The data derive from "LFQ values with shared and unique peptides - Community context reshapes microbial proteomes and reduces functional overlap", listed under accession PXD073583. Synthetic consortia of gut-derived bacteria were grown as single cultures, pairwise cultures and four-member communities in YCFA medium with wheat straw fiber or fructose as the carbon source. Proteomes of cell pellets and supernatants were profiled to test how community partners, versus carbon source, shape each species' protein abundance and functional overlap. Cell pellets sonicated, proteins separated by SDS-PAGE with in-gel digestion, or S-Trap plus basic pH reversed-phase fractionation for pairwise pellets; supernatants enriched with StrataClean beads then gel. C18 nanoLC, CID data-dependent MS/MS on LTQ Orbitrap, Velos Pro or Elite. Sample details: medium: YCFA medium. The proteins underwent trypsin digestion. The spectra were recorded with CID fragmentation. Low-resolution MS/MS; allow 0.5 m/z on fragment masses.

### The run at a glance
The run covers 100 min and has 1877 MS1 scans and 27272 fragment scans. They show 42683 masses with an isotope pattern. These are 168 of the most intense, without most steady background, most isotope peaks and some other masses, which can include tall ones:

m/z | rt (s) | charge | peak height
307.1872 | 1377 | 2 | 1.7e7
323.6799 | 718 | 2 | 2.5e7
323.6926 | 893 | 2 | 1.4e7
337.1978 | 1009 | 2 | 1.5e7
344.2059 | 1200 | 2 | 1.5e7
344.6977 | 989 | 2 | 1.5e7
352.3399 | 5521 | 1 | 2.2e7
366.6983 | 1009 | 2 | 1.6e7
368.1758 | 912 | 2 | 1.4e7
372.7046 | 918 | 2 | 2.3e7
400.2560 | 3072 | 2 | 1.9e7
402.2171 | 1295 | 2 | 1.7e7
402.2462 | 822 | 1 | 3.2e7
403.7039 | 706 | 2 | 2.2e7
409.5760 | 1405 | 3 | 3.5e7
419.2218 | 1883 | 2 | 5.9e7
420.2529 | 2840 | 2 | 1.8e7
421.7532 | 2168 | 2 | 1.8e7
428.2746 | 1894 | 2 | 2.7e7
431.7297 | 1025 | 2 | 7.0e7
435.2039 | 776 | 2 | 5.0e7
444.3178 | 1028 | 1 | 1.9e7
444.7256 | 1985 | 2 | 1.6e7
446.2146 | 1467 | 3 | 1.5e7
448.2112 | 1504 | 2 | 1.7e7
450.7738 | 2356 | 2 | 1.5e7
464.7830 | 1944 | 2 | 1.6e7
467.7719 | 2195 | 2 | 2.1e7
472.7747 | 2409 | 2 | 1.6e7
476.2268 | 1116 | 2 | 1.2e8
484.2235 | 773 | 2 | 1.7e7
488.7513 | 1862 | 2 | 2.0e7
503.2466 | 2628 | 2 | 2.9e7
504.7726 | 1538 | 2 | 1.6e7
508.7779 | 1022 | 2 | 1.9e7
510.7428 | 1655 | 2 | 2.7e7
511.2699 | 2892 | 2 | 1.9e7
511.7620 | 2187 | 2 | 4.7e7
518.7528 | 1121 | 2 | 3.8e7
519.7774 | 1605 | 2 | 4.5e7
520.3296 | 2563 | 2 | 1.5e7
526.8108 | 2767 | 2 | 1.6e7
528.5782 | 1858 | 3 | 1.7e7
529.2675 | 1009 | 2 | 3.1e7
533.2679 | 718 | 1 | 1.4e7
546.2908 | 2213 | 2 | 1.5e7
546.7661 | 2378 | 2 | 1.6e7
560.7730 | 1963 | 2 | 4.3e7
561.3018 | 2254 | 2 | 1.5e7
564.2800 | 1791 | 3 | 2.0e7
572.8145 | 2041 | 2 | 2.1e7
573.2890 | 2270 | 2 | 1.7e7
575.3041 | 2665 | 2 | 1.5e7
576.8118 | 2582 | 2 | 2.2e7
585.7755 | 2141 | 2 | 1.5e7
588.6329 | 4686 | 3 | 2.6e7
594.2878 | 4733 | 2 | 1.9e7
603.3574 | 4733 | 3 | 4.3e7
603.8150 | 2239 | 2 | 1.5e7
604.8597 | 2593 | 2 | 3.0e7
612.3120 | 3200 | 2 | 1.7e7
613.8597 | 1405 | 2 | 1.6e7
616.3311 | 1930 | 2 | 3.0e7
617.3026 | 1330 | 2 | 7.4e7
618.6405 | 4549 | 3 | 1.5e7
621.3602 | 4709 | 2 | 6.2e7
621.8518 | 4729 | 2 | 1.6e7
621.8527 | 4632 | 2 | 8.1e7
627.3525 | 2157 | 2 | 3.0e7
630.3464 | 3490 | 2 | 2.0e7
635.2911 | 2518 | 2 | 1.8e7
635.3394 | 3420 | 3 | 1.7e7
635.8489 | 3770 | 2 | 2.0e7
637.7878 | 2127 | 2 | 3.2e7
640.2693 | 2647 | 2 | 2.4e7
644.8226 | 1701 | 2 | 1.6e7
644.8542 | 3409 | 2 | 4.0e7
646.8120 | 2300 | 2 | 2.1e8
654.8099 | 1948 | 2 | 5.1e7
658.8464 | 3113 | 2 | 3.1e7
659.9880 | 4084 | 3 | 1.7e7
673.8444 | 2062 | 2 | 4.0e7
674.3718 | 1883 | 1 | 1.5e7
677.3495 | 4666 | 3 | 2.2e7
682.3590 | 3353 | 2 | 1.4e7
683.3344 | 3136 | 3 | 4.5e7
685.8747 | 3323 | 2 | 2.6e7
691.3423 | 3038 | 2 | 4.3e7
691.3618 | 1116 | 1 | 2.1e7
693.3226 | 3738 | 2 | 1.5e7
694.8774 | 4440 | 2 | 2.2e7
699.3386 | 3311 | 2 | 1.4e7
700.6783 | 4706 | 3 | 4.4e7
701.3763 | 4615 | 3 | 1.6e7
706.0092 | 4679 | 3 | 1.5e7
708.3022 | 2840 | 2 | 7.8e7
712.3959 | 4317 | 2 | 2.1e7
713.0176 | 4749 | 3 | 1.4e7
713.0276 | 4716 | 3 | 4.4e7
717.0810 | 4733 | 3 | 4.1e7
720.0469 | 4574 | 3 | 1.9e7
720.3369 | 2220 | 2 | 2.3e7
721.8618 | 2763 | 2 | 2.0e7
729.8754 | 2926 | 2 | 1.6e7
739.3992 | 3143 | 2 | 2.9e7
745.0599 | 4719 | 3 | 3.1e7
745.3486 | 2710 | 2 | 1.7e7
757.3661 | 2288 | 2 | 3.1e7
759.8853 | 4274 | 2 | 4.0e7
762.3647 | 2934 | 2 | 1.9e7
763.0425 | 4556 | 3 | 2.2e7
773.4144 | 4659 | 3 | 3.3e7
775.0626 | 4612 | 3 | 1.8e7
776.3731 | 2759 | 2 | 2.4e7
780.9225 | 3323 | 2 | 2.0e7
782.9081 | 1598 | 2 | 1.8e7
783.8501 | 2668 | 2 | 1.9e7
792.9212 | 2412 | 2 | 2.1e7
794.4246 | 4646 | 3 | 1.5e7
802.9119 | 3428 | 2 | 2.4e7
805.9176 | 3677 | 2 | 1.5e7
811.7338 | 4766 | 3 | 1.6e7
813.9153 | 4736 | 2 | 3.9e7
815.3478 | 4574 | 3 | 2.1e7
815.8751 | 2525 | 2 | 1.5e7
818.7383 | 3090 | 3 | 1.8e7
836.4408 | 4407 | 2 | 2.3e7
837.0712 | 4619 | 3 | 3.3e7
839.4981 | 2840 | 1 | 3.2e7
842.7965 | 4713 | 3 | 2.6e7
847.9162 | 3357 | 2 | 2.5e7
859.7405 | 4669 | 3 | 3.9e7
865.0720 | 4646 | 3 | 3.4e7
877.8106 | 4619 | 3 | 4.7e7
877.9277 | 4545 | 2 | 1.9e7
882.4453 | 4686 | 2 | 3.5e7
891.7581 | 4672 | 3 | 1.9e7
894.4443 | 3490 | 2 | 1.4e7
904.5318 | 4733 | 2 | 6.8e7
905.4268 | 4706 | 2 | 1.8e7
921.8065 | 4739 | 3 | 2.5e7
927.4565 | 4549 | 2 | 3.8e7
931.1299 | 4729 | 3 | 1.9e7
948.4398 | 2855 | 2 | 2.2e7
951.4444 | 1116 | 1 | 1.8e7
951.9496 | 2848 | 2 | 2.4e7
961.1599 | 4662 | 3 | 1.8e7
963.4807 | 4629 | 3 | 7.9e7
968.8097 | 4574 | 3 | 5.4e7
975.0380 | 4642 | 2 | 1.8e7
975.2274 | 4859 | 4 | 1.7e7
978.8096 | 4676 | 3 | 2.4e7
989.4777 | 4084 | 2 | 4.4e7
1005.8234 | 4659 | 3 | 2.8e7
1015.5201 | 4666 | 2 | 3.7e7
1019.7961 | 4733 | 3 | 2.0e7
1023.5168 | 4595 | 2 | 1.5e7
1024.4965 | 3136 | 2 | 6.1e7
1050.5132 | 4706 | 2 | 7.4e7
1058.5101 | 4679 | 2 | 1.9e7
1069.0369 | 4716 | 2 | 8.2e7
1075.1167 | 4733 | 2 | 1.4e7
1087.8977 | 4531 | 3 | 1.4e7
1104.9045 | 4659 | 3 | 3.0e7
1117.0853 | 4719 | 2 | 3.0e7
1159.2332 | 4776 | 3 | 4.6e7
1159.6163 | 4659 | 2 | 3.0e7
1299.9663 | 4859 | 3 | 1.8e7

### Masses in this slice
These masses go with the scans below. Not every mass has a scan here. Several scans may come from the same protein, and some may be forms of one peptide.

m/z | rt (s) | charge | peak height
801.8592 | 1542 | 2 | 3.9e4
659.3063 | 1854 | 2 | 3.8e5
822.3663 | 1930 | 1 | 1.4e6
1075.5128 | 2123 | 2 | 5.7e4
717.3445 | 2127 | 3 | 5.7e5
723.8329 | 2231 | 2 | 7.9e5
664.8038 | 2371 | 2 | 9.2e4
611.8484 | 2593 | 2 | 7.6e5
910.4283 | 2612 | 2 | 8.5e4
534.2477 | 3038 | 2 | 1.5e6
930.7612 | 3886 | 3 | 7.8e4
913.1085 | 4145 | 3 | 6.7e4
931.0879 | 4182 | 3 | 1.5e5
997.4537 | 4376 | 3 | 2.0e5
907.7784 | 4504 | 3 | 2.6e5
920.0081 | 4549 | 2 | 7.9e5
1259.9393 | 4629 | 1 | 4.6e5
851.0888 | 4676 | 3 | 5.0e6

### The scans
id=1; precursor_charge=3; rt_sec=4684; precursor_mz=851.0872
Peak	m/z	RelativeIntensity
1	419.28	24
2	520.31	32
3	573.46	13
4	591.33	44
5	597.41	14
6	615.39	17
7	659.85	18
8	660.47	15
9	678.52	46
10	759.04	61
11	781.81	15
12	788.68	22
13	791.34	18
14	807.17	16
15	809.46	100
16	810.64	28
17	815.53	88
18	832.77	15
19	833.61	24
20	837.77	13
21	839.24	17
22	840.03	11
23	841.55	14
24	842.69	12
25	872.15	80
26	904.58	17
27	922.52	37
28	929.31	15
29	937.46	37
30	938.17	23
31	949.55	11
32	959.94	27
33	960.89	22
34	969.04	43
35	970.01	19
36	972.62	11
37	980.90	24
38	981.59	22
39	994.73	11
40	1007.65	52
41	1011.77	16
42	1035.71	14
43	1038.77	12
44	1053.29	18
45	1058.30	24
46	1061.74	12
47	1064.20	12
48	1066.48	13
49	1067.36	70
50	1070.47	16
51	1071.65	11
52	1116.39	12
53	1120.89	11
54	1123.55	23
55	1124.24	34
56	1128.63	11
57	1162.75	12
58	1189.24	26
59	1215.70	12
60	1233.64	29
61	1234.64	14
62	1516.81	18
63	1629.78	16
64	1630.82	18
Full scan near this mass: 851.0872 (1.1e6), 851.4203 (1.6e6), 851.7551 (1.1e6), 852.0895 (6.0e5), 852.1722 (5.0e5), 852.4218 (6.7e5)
Peaks accounted for:
ion	m/z
y3 +MLR	419.28
y4 +T	520.31
y5 +A	591.33
y6 +S	678.52
y7 +M	809.46
y8 +I	922.52
y9 +L	1035.71
y12^2+ +PDA	659.85
y18^2+	969.04
b6	615.39
b11	1070.47
b12 +Y	1233.64
b15 +PDA	1516.81
b15^2+	759.04
b16 +L	1629.78
b16^2+	815.53
b17^2+ +I	872.15
b18^2+ +M	937.46
b19^2+ +S	980.90
b21^2+ +AT	1067.36
b23^2+ +ML	1189.24
y8-H2O	904.58
b6-H2O	597.41
b20-H2O^2+	1007.65
b22-H2O^2+	1123.55
y7 isotope	810.64
b11 isotope	1071.65
b12 isotope	1234.64
b16 isotope	1630.82
Top hit: LLTTGEPGDGEYPDALIMSATMLR
Est. probability: 0.99

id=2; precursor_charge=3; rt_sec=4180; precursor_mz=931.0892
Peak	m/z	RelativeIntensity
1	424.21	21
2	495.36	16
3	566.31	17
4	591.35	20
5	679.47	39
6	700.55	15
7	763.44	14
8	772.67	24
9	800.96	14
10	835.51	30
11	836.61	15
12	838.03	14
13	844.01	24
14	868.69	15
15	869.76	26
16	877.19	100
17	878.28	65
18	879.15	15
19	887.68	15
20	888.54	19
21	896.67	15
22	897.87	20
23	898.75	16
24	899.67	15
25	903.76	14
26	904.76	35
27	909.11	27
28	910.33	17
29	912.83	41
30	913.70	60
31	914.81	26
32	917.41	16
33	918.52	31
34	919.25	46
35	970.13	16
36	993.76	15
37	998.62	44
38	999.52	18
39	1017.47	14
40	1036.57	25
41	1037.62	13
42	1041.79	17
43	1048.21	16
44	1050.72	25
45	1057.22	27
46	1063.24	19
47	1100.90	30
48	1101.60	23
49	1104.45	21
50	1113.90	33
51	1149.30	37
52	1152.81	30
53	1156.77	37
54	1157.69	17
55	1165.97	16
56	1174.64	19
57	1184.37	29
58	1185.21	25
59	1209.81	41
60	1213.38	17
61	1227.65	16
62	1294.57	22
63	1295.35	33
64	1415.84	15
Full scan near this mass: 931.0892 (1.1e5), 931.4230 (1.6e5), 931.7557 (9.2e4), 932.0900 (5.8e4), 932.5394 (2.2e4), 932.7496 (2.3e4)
Peaks accounted for:
ion	m/z
y4	424.21
y5 +A	495.36
y6 +A	566.31
y7 +I	679.47
y9 +GV	835.51
y10 +Y	998.62
y12 +GT	1156.77
y13 +A	1227.65
y17^2+	772.67
y21^2+	993.76
y22^2+ +N	1050.72
y23^2+ +T	1100.90
y24^2+ +F	1174.64
b5	591.35
b9	1036.57
b21^2+	1057.22
b22^2+ +I	1113.90
b23^2+ +A	1149.30
b25^2+ +AG	1213.38
b26^2+ +Y	1294.57
b17-H2O^2+	838.03
b18-H2O^2+	888.54
b19-H2O^2+	970.13
b21-H2O^2+	1048.21
y9 isotope	836.61
y10 isotope	999.52
b9 isotope	1037.62
y12 isotope	1157.69
Top hit: MLQAFTNDDPDGN(deam)GSAGTYGVIAAGYGK
Est. probability: 0.90

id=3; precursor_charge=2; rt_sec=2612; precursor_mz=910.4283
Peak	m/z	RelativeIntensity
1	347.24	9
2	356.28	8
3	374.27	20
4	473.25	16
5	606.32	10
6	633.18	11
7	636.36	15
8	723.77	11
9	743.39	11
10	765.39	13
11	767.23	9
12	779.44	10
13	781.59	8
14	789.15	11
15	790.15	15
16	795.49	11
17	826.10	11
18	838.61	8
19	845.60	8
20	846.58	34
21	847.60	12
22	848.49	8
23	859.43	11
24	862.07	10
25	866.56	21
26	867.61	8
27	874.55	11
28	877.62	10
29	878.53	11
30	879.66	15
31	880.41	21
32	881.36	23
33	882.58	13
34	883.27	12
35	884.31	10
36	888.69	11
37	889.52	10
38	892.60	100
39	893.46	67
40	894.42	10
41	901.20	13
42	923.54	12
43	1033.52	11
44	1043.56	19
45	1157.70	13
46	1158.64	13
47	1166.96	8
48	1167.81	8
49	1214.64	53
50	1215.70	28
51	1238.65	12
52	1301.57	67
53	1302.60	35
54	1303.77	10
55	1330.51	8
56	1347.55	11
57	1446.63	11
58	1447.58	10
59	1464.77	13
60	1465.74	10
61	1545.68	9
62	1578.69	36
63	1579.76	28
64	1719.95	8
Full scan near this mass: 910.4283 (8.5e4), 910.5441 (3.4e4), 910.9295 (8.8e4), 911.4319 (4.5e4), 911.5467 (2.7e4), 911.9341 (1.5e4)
Peaks accounted for:
ion	m/z
y3 +VQK	374.27
y4 +V	473.25
y5 +Y	636.36
y6 +E	765.39
y7 +D	880.41
y8 +Y	1043.56
y10 +GN	1214.64
y11 +S	1301.57
y12 +Y	1464.77
y13 +N	1578.69
y13^2+	790.15
b3 +LQN	356.28
b5 +YS	606.32
b11	1347.55
b12 +V	1446.63
b13 +V	1545.68
b11-NH3	1330.51
y10 isotope	1215.70
y11 isotope	1302.60
y12 isotope	1465.74
y13 isotope	1579.76
Top hit: LQNYSGNYDEYVVQK
Est. probability: 0.99

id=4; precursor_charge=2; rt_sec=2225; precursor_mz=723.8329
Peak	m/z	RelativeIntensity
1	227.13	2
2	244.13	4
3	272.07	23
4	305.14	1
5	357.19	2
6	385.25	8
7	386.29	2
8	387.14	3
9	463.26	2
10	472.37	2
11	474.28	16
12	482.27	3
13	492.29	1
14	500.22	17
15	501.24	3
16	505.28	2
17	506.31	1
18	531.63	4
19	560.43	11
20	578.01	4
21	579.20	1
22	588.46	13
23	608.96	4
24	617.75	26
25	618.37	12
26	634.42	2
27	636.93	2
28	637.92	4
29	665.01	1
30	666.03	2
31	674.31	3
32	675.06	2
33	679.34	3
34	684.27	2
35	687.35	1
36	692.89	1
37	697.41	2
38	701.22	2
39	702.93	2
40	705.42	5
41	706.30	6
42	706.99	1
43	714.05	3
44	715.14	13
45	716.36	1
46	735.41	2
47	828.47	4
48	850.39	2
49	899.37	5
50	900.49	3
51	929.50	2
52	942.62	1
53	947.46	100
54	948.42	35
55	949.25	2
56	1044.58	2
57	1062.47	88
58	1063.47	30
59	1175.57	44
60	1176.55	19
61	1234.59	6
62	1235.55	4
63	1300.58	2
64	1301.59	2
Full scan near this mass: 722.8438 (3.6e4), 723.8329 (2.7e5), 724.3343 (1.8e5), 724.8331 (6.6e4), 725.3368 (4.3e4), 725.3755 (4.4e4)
Peaks accounted for:
ion	m/z
y5	505.28
y6 +E	634.42
y7 +T	735.41
y8 +D	850.39
y9 +P	947.46
y9^2+	474.28
y10 +D	1062.47
y11 +I	1175.57
y11^2+	588.46
y12^2+ +V	637.92
b3 +DGV	272.07
b4 +I	385.25
b5 +D	500.22
b13	1300.58
y9-H2O	929.50
b5-H2O	482.27
a3	244.13
a4	357.19
a5	472.37
precursor-H2O^2+	715.14
b4 isotope	386.29
b5 isotope	501.24
y9 isotope	948.42
y10 isotope	1063.47
y11 isotope	1176.55
Top hit: DGVIDPDTEEAGTK
Est. probability: 0.99

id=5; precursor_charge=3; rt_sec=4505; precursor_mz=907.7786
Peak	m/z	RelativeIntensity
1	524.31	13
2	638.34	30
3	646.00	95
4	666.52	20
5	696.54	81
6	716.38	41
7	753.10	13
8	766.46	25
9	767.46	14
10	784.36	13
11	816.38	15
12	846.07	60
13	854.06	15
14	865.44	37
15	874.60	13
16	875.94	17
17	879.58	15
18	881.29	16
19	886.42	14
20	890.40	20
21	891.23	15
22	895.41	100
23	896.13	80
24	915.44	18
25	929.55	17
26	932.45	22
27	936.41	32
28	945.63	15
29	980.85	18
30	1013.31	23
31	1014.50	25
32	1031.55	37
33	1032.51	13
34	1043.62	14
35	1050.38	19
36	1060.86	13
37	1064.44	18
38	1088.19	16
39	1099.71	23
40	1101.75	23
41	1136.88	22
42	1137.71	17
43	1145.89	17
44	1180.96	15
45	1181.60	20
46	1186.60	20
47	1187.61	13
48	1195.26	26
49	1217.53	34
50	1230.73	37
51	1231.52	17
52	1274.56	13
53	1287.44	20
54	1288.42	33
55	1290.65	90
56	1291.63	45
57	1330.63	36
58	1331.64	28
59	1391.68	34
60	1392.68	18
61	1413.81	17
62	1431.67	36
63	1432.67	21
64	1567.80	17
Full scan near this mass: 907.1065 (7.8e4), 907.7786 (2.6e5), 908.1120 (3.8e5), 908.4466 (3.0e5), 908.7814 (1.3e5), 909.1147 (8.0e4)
Peaks accounted for:
ion	m/z
y4	524.31
y5 +N	638.34
y6 +Q	766.46
y7 +V	865.44
y8 +A	936.41
y9 +Q	1064.44
y11 +PE	1290.65
y11^2+	646.00
y12 +T	1391.68
y12^2+	696.54
y13^2+ +I	753.10
y15^2+ +GE	846.07
y16^2+ +V	895.41
y18^2+ +AV	980.85
y20^2+ +NQ	1101.75
b8	932.45
b9 +V	1031.55
b11 +GE	1217.53
b12 +I	1330.63
b13 +T	1431.67
b13^2+	716.38
b20^2+	1099.71
b21^2+ +Y	1180.96
b22^2+ +V	1230.73
b23^2+ +D	1288.42
y16-H2O^2+	886.42
b7-NH3	816.38
b8-NH3	915.44
b9-NH3	1014.50
y6 isotope	767.46
b9 isotope	1032.51
y11 isotope	1291.63
b12 isotope	1331.64
y12 isotope	1392.68
b13 isotope	1432.67
Top hit: TTWMNQAVVGEITPEQAVQNYVDK
Est. probability: 0.99

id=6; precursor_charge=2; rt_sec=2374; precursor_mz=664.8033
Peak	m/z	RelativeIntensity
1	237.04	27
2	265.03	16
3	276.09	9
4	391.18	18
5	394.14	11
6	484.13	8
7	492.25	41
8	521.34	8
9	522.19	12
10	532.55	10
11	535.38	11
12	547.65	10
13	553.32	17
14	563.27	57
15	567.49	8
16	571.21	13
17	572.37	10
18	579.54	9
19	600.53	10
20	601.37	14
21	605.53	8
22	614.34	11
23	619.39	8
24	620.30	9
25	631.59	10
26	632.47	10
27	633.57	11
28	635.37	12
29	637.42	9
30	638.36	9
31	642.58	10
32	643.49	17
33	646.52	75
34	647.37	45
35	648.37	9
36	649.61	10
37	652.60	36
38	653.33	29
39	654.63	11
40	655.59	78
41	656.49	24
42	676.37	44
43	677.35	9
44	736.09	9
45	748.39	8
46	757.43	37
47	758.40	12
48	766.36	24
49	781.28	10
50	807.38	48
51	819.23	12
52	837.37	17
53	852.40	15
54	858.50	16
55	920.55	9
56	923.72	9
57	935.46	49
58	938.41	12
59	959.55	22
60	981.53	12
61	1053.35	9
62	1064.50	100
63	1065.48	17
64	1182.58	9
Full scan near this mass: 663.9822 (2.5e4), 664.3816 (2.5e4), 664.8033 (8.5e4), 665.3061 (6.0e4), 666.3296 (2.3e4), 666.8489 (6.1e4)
Peaks accounted for:
ion	m/z
y2 +EK	276.09
y3 +D	391.18
y4 +T	492.25
y5 +A	563.27
y6 +L	676.37
y7 +M	807.38
y8 +Q	935.46
y9 +E	1064.50
y10^2+ +Y	614.34
b2 +TY	265.03
b3 +E	394.14
b4 +Q	522.19
b5 +M	653.33
b6 +L	766.36
b7 +A	837.37
b8 +T	938.41
b9 +D	1053.35
b10 +E	1182.58
b6-H2O	748.39
a2	237.04
precursor-H2O^2+	655.59
y6 isotope	677.35
y9 isotope	1065.48
Top hit: TYEQMLATDEK
Est. probability: 0.99

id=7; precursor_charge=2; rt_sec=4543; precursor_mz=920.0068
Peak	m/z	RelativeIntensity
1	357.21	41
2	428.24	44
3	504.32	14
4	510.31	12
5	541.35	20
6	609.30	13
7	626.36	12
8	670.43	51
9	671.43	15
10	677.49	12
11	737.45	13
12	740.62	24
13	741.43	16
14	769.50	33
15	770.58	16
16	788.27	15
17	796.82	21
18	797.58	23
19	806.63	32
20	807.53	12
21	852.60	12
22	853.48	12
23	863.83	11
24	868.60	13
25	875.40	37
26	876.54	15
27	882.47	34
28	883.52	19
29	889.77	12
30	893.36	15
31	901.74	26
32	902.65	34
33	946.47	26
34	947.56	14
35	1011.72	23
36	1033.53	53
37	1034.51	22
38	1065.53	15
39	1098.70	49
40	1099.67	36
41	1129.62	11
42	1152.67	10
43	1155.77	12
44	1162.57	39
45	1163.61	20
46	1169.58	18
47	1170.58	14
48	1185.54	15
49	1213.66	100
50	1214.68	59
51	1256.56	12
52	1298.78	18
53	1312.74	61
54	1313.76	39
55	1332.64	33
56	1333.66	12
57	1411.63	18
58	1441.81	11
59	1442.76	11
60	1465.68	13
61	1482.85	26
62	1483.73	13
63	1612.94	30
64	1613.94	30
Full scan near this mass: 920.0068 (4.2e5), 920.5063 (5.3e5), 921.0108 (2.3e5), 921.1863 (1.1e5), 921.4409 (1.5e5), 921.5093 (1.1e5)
Peaks accounted for:
ion	m/z
y3 +PIK	357.21
y4 +A	428.24
y5 +L	541.35
y6 +E	670.43
y7 +V	769.50
y8 +L	882.47
y9 +E	1011.72
y10 +S	1098.70
y11 +D	1213.66
y12 +V	1312.74
y13 +E	1441.81
y15 +GN	1612.94
b6	626.36
b7 +D	741.43
b11	1169.58
b12 +E	1298.78
b13 +L	1411.63
b14 +A	1482.85
b5-NH3	510.31
b6-NH3	609.30
b11-NH3	1152.67
b14-NH3	1465.68
y6 isotope	671.43
y7 isotope	770.58
y8 isotope	883.52
y10 isotope	1099.67
b11 isotope	1170.58
y11 isotope	1214.68
y12 isotope	1313.76
y13 isotope	1442.76
b14 isotope	1483.73
y15 isotope	1613.94
Top hit: LIGNEVDSELVELAPIK
Est. probability: 0.99

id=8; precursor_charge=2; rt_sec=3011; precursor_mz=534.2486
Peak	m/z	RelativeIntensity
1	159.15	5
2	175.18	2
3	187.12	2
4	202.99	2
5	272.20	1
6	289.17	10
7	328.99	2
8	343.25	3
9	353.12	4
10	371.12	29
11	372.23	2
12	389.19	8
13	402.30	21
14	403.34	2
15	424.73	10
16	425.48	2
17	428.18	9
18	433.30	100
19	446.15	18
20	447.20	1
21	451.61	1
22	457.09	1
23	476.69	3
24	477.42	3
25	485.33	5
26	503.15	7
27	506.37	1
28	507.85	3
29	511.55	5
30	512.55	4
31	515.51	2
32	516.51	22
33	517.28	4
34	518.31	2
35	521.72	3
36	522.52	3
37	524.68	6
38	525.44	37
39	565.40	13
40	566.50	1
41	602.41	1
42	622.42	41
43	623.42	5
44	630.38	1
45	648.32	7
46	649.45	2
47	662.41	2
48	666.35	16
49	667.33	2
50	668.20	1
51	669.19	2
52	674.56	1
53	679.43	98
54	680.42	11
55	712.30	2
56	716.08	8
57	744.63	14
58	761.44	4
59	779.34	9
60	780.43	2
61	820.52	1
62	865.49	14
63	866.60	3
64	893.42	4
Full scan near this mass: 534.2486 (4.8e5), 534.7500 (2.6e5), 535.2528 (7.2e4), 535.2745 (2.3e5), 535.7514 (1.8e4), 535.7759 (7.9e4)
Peaks accounted for:
ion	m/z
y2 +NR	289.17
y3 +L	402.30
y4 +Y	565.40
y5 +G	622.42
y6 +G	679.43
y7 +W	865.49
y7^2+	433.30
b3 +DSW	389.19
b4 +G	446.15
b5 +G	503.15
b6 +Y	666.35
b7 +L	779.34
b8 +N	893.42
b3-H2O	371.12
b4-H2O	428.18
b5-H2O	485.33
b6-H2O	648.32
b7-H2O	761.44
precursor-H2O^2+	525.44
imm W	159.15
b3-H2O isotope	372.23
y3 isotope	403.34
b4 isotope	447.20
y4 isotope	566.50
y5 isotope	623.42
b6-H2O isotope	649.45
b6 isotope	667.33
y6 isotope	680.42
b7 isotope	780.43
y7 isotope	866.60
Top hit: DSWGGYLNR
Est. probability: 0.99

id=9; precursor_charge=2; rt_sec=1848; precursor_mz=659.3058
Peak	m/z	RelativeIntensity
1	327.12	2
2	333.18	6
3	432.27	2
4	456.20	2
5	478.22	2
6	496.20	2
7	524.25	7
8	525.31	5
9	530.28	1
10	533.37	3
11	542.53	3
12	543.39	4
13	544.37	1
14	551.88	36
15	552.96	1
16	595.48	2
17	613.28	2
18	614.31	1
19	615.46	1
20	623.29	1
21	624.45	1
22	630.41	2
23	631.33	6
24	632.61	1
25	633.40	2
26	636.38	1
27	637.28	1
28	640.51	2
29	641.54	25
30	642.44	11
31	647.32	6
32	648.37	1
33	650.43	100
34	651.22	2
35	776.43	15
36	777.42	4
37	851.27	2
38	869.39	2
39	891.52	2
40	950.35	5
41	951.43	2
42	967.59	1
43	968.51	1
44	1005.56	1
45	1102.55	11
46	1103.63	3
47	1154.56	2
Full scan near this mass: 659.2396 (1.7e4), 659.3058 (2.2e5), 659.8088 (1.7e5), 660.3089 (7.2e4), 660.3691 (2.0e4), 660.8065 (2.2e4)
Peaks accounted for:
ion	m/z
y2 +WK	333.18
y3 +V	432.27
y4 +T	533.37
y5 +N	647.32
y6 +E	776.43
y7 +D	891.52
y9 +PN	1102.55
y9^2+	551.88
b5-H2O	524.25
precursor-H2O^2+	650.43
y5 isotope	648.37
y6 isotope	777.42
y9 isotope	1103.63
Top hit: QSPNDENTVWK
Est. probability: 0.99

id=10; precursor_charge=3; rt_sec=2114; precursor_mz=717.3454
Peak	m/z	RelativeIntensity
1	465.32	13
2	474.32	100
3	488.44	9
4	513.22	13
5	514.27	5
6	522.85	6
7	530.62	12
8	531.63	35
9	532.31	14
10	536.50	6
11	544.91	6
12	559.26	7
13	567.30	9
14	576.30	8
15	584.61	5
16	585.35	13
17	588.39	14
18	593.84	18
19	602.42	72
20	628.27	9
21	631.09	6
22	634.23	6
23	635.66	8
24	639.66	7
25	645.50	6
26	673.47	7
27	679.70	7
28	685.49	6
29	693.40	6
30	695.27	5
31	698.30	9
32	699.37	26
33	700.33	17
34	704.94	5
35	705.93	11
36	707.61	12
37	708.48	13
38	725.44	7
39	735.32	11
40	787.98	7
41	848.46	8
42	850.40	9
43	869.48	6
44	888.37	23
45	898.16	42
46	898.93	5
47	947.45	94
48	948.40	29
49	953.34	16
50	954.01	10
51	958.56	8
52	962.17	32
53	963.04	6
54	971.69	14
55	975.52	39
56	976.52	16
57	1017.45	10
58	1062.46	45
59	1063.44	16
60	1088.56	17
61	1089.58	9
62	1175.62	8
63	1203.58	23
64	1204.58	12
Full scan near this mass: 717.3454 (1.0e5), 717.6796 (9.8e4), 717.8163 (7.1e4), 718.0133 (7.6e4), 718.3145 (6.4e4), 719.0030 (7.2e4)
Against scan 4, the neutral mass is about 703.36 Da heavier. The peaks in common include that scan's y6, y7, y8, y9, y9^2+, y10, y11 and y11^2+. Moved by the same mass: scan 4's b3 to 975.52 (b9 here), b4 to 1088.56 (b10 here), b5 to 1203.58 (b11 here).
Peaks accounted for:
ion	m/z
y6	634.23
y7 +T	735.32
y8 +D	850.40
y9 +P	947.45
y9^2+	474.32
y10 +D	1062.46
y10^2+	531.63
y11 +I	1175.62
y11^2+	588.39
y15^2+	787.98
y16^2+ +Y	869.48
y17^2+ +G	898.16
y18^2+ +Q	962.17
b5	576.30
b9	975.52
b9^2+	488.44
b10 +I	1088.56
b10^2+	544.91
b11 +D	1203.58
b11^2+	602.42
b13^2+ +PD	708.48
b16^2+ +TEE	888.37
y10-H2O^2+	522.85
b5-NH3	559.26
b9-NH3	958.56
b13-H2O^2+	699.37
a8	848.46
y9 isotope	948.40
b9 isotope	976.52
y10 isotope	1063.44
b10 isotope	1089.58
b11 isotope	1204.58
Top hit: LNQGYKDGVIDPDTEEAGTK
Est. probability: 0.99

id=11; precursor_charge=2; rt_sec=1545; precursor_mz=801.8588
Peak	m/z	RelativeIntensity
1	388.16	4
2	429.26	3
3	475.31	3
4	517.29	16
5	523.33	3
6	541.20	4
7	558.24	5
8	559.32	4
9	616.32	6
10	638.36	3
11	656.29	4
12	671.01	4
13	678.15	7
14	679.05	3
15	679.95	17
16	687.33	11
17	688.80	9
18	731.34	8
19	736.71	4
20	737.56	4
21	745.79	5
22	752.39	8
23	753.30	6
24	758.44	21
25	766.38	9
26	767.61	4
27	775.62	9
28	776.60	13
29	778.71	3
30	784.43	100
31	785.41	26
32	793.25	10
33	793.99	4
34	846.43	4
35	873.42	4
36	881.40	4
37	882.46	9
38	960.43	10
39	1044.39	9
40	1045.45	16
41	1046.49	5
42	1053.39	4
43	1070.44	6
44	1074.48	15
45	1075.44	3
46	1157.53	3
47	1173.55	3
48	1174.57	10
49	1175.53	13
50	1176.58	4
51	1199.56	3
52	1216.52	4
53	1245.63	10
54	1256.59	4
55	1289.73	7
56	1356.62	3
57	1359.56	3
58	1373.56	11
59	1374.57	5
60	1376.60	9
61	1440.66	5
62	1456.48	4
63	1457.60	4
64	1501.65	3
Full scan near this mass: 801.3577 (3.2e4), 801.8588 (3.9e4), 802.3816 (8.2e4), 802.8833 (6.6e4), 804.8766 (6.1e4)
Peaks accounted for:
ion	m/z
y4	475.31
y5 +Y	638.36
y7 +EN(deam)	882.46
y8 +Y	1045.45
y8^2+	523.33
y9 +E	1174.57
y10 +A	1245.63
y11 +Q	1373.56
y11^2+	687.33
y12 +Q	1501.65
b4	429.26
b5 +E	558.24
b10	1256.59
y9-NH3	1157.53
y11-NH3	1356.62
b5-NH3	541.20
y8 isotope	1046.49
y11 isotope	1374.57
Top hit: TQQAEYEN(deam)YQAEK
Est. probability: 0.90

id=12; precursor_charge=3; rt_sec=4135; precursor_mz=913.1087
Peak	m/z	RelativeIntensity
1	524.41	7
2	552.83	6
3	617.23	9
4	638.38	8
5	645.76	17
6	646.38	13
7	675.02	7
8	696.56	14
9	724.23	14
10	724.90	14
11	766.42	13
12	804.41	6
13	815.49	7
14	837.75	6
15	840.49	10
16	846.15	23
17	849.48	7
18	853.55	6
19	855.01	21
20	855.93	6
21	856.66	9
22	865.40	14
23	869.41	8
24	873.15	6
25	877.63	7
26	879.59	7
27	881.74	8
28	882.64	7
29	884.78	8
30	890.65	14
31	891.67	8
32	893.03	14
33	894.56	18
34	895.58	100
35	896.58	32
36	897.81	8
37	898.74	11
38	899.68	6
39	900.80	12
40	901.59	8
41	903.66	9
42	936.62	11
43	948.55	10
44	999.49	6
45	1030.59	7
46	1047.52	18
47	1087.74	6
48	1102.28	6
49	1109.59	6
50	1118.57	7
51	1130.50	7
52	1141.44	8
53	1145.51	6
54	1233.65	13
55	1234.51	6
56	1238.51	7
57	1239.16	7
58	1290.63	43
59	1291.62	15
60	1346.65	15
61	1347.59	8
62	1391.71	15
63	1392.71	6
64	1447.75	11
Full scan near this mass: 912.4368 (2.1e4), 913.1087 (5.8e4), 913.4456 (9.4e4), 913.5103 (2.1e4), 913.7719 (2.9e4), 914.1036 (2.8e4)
Compared with scan 5, this peptide measures about 15.99 Da heavier. The peaks in common include that scan's y6, y7, y11, y11^2+, y12, y12^2+, y15^2+ and y16^2+. Moved by the same mass: that scan's b8 to 948.55, b9 to 1047.52, b11 to 1233.65, b12 to 1346.65, b13 to 1447.75.
Peaks accounted for:
ion	m/z
y5	638.38
y6 +Q	766.42
y7 +V	865.40
y11	1290.63
y11^2+	645.76
y12 +T	1391.71
y12^2+	696.56
y15^2+ +GEI	846.15
y16^2+ +V	895.58
b7	849.48
b8 +V	948.55
b9 +V	1047.52
b11 +GE	1233.65
b12 +I	1346.65
b13 +T	1447.75
b9-NH3	1030.59
y8 or y17-NH3^2+	936.62
b11 isotope	1234.51
y11 isotope	1291.62
b12 isotope	1347.59
y12 isotope	1392.71
Top hit: TTWM(ox)NQAVVGEITPEQAVQNYVDK
Est. probability: 0.90

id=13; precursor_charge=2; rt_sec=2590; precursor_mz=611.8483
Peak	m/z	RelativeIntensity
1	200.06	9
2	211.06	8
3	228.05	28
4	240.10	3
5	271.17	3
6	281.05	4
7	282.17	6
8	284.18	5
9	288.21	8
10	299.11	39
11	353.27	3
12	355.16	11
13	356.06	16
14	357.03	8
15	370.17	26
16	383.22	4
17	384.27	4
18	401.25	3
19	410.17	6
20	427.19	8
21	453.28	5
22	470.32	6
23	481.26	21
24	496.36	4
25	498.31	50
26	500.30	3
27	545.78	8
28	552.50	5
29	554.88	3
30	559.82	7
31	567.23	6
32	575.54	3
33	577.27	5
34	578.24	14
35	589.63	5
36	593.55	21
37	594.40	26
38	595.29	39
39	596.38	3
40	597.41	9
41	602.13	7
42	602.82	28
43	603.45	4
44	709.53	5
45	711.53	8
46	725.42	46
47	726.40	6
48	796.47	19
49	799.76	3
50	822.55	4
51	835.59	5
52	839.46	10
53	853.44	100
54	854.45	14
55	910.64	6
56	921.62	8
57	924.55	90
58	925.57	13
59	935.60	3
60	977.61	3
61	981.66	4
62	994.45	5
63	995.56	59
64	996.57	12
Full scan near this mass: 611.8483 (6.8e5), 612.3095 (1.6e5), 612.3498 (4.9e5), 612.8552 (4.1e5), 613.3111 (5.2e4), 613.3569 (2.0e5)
Peaks accounted for: none made
Top hit: none found

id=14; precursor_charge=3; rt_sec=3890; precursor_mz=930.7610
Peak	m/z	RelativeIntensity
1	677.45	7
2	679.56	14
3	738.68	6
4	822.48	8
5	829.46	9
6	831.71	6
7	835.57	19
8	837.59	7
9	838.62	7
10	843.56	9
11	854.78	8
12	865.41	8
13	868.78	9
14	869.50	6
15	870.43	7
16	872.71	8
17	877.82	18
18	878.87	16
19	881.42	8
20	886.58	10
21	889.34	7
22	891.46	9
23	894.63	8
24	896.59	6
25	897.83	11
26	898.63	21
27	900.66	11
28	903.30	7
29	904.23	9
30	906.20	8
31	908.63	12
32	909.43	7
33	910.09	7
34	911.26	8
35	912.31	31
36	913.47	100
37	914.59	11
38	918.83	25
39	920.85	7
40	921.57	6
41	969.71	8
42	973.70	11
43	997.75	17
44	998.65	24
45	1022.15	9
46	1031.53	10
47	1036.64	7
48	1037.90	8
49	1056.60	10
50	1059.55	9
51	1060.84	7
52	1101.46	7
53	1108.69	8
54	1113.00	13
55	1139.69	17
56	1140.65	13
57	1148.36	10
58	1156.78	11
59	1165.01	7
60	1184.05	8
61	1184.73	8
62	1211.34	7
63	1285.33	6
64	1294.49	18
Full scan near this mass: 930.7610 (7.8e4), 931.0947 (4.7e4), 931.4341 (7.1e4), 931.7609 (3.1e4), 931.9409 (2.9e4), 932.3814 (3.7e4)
Against scan 2, this peptide measures about 0.98 Da lighter. The peaks in common include that scan's b9, b26^2+, y7, y9, y10 and y12.
Peaks accounted for:
ion	m/z
y7	679.56
y9 +GV	835.57
y10 +Y	998.65
y12 +GT	1156.78
y18^2+	829.46
b8	921.57
b9 +D	1036.64
b21^2+	1056.60
b24^2+ +IAA	1184.05
b26^2+ +GY	1294.49
b19-H2O^2+	969.71
y12-NH3 or b23-H2O^2+	1139.69
Top hit: MLQAFTNDDPDGNGSAGTYGVIAAGYGK
Est. probability: 0.90

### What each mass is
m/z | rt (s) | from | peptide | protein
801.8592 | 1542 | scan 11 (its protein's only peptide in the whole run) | TQQAEYEN(deam)YQAEK | Macrolide transport system ATP-binding/permease protein (A0A1M6E1C9) (rests on one peptide)
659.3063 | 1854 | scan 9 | QSPNDENTVWK | Multiple sugar transport system substrate-binding protein (A0A1M5UV39)
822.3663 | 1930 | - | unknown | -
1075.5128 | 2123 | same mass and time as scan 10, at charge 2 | LNQGYKDGVIDPDTEEAGTK | Multiple sugar transport system substrate-binding protein (A0A1M5UV39)
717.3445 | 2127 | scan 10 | LNQGYKDGVIDPDTEEAGTK | Multiple sugar transport system substrate-binding protein (A0A1M5UV39)
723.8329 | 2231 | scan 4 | DGVIDPDTEEAGTK | Multiple sugar transport system substrate-binding protein (A0A1M5UV39)
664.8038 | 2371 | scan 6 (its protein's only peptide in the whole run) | TYEQMLATDEK | non-specific serine/threonine protein kinase (A0A1M5ZPV9) (rests on one peptide)
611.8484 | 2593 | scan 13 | unknown | -
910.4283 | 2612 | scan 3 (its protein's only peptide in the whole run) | LQNYSGNYDEYVVQK | Macrolide transport system ATP-binding/permease protein (A0A1M6E1C9) (rests on one peptide)
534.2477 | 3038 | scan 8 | DSWGGYLNR | Multiple sugar transport system substrate-binding protein (A0A1M5UV39)
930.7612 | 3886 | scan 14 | MLQAFTNDDPDGNGSAGTYGVIAAGYGK | Multiple sugar transport system substrate-binding protein (A0A1M5UV39)
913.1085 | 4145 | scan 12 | TTWM(ox)NQAVVGEITPEQAVQNYVDK | Multiple sugar transport system substrate-binding protein (A0A1M5UV39)
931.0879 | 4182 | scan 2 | MLQAFTNDDPDGN(deam)GSAGTYGVIAAGYGK | Multiple sugar transport system substrate-binding protein (A0A1M5UV39)
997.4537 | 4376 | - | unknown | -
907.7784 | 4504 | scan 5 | TTWMNQAVVGEITPEQAVQNYVDK | Multiple sugar transport system substrate-binding protein (A0A1M5UV39)
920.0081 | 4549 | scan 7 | LIGNEVDSELVELAPIK | Multiple sugar transport system substrate-binding protein (A0A1M5UV39)
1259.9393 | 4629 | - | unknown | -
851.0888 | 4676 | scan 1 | LLTTGEPGDGEYPDALIMSATMLR | Multiple sugar transport system substrate-binding protein (A0A1M5UV39)

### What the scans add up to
- Scans 1, 2, 4, 5, 7, 8, 9, 10, 12 and 14: 8 peptides of Multiple sugar transport system substrate-binding protein (SAMN02745229_00753, A0A1M5UV39, Butyrivibrio fibrisolvens). These scans cover residues 108-131, 210-237, 282-301, 334-350, 354-362, 440-450 and 509-532 of its 547 residues.
- Scans 3 and 11: 2 peptides of Macrolide transport system ATP-binding/permease protein (SAMN02745229_03644, A0A1M6E1C9, Butyrivibrio fibrisolvens). These scans cover residues 176-190 and 196-208 of its 485 residues.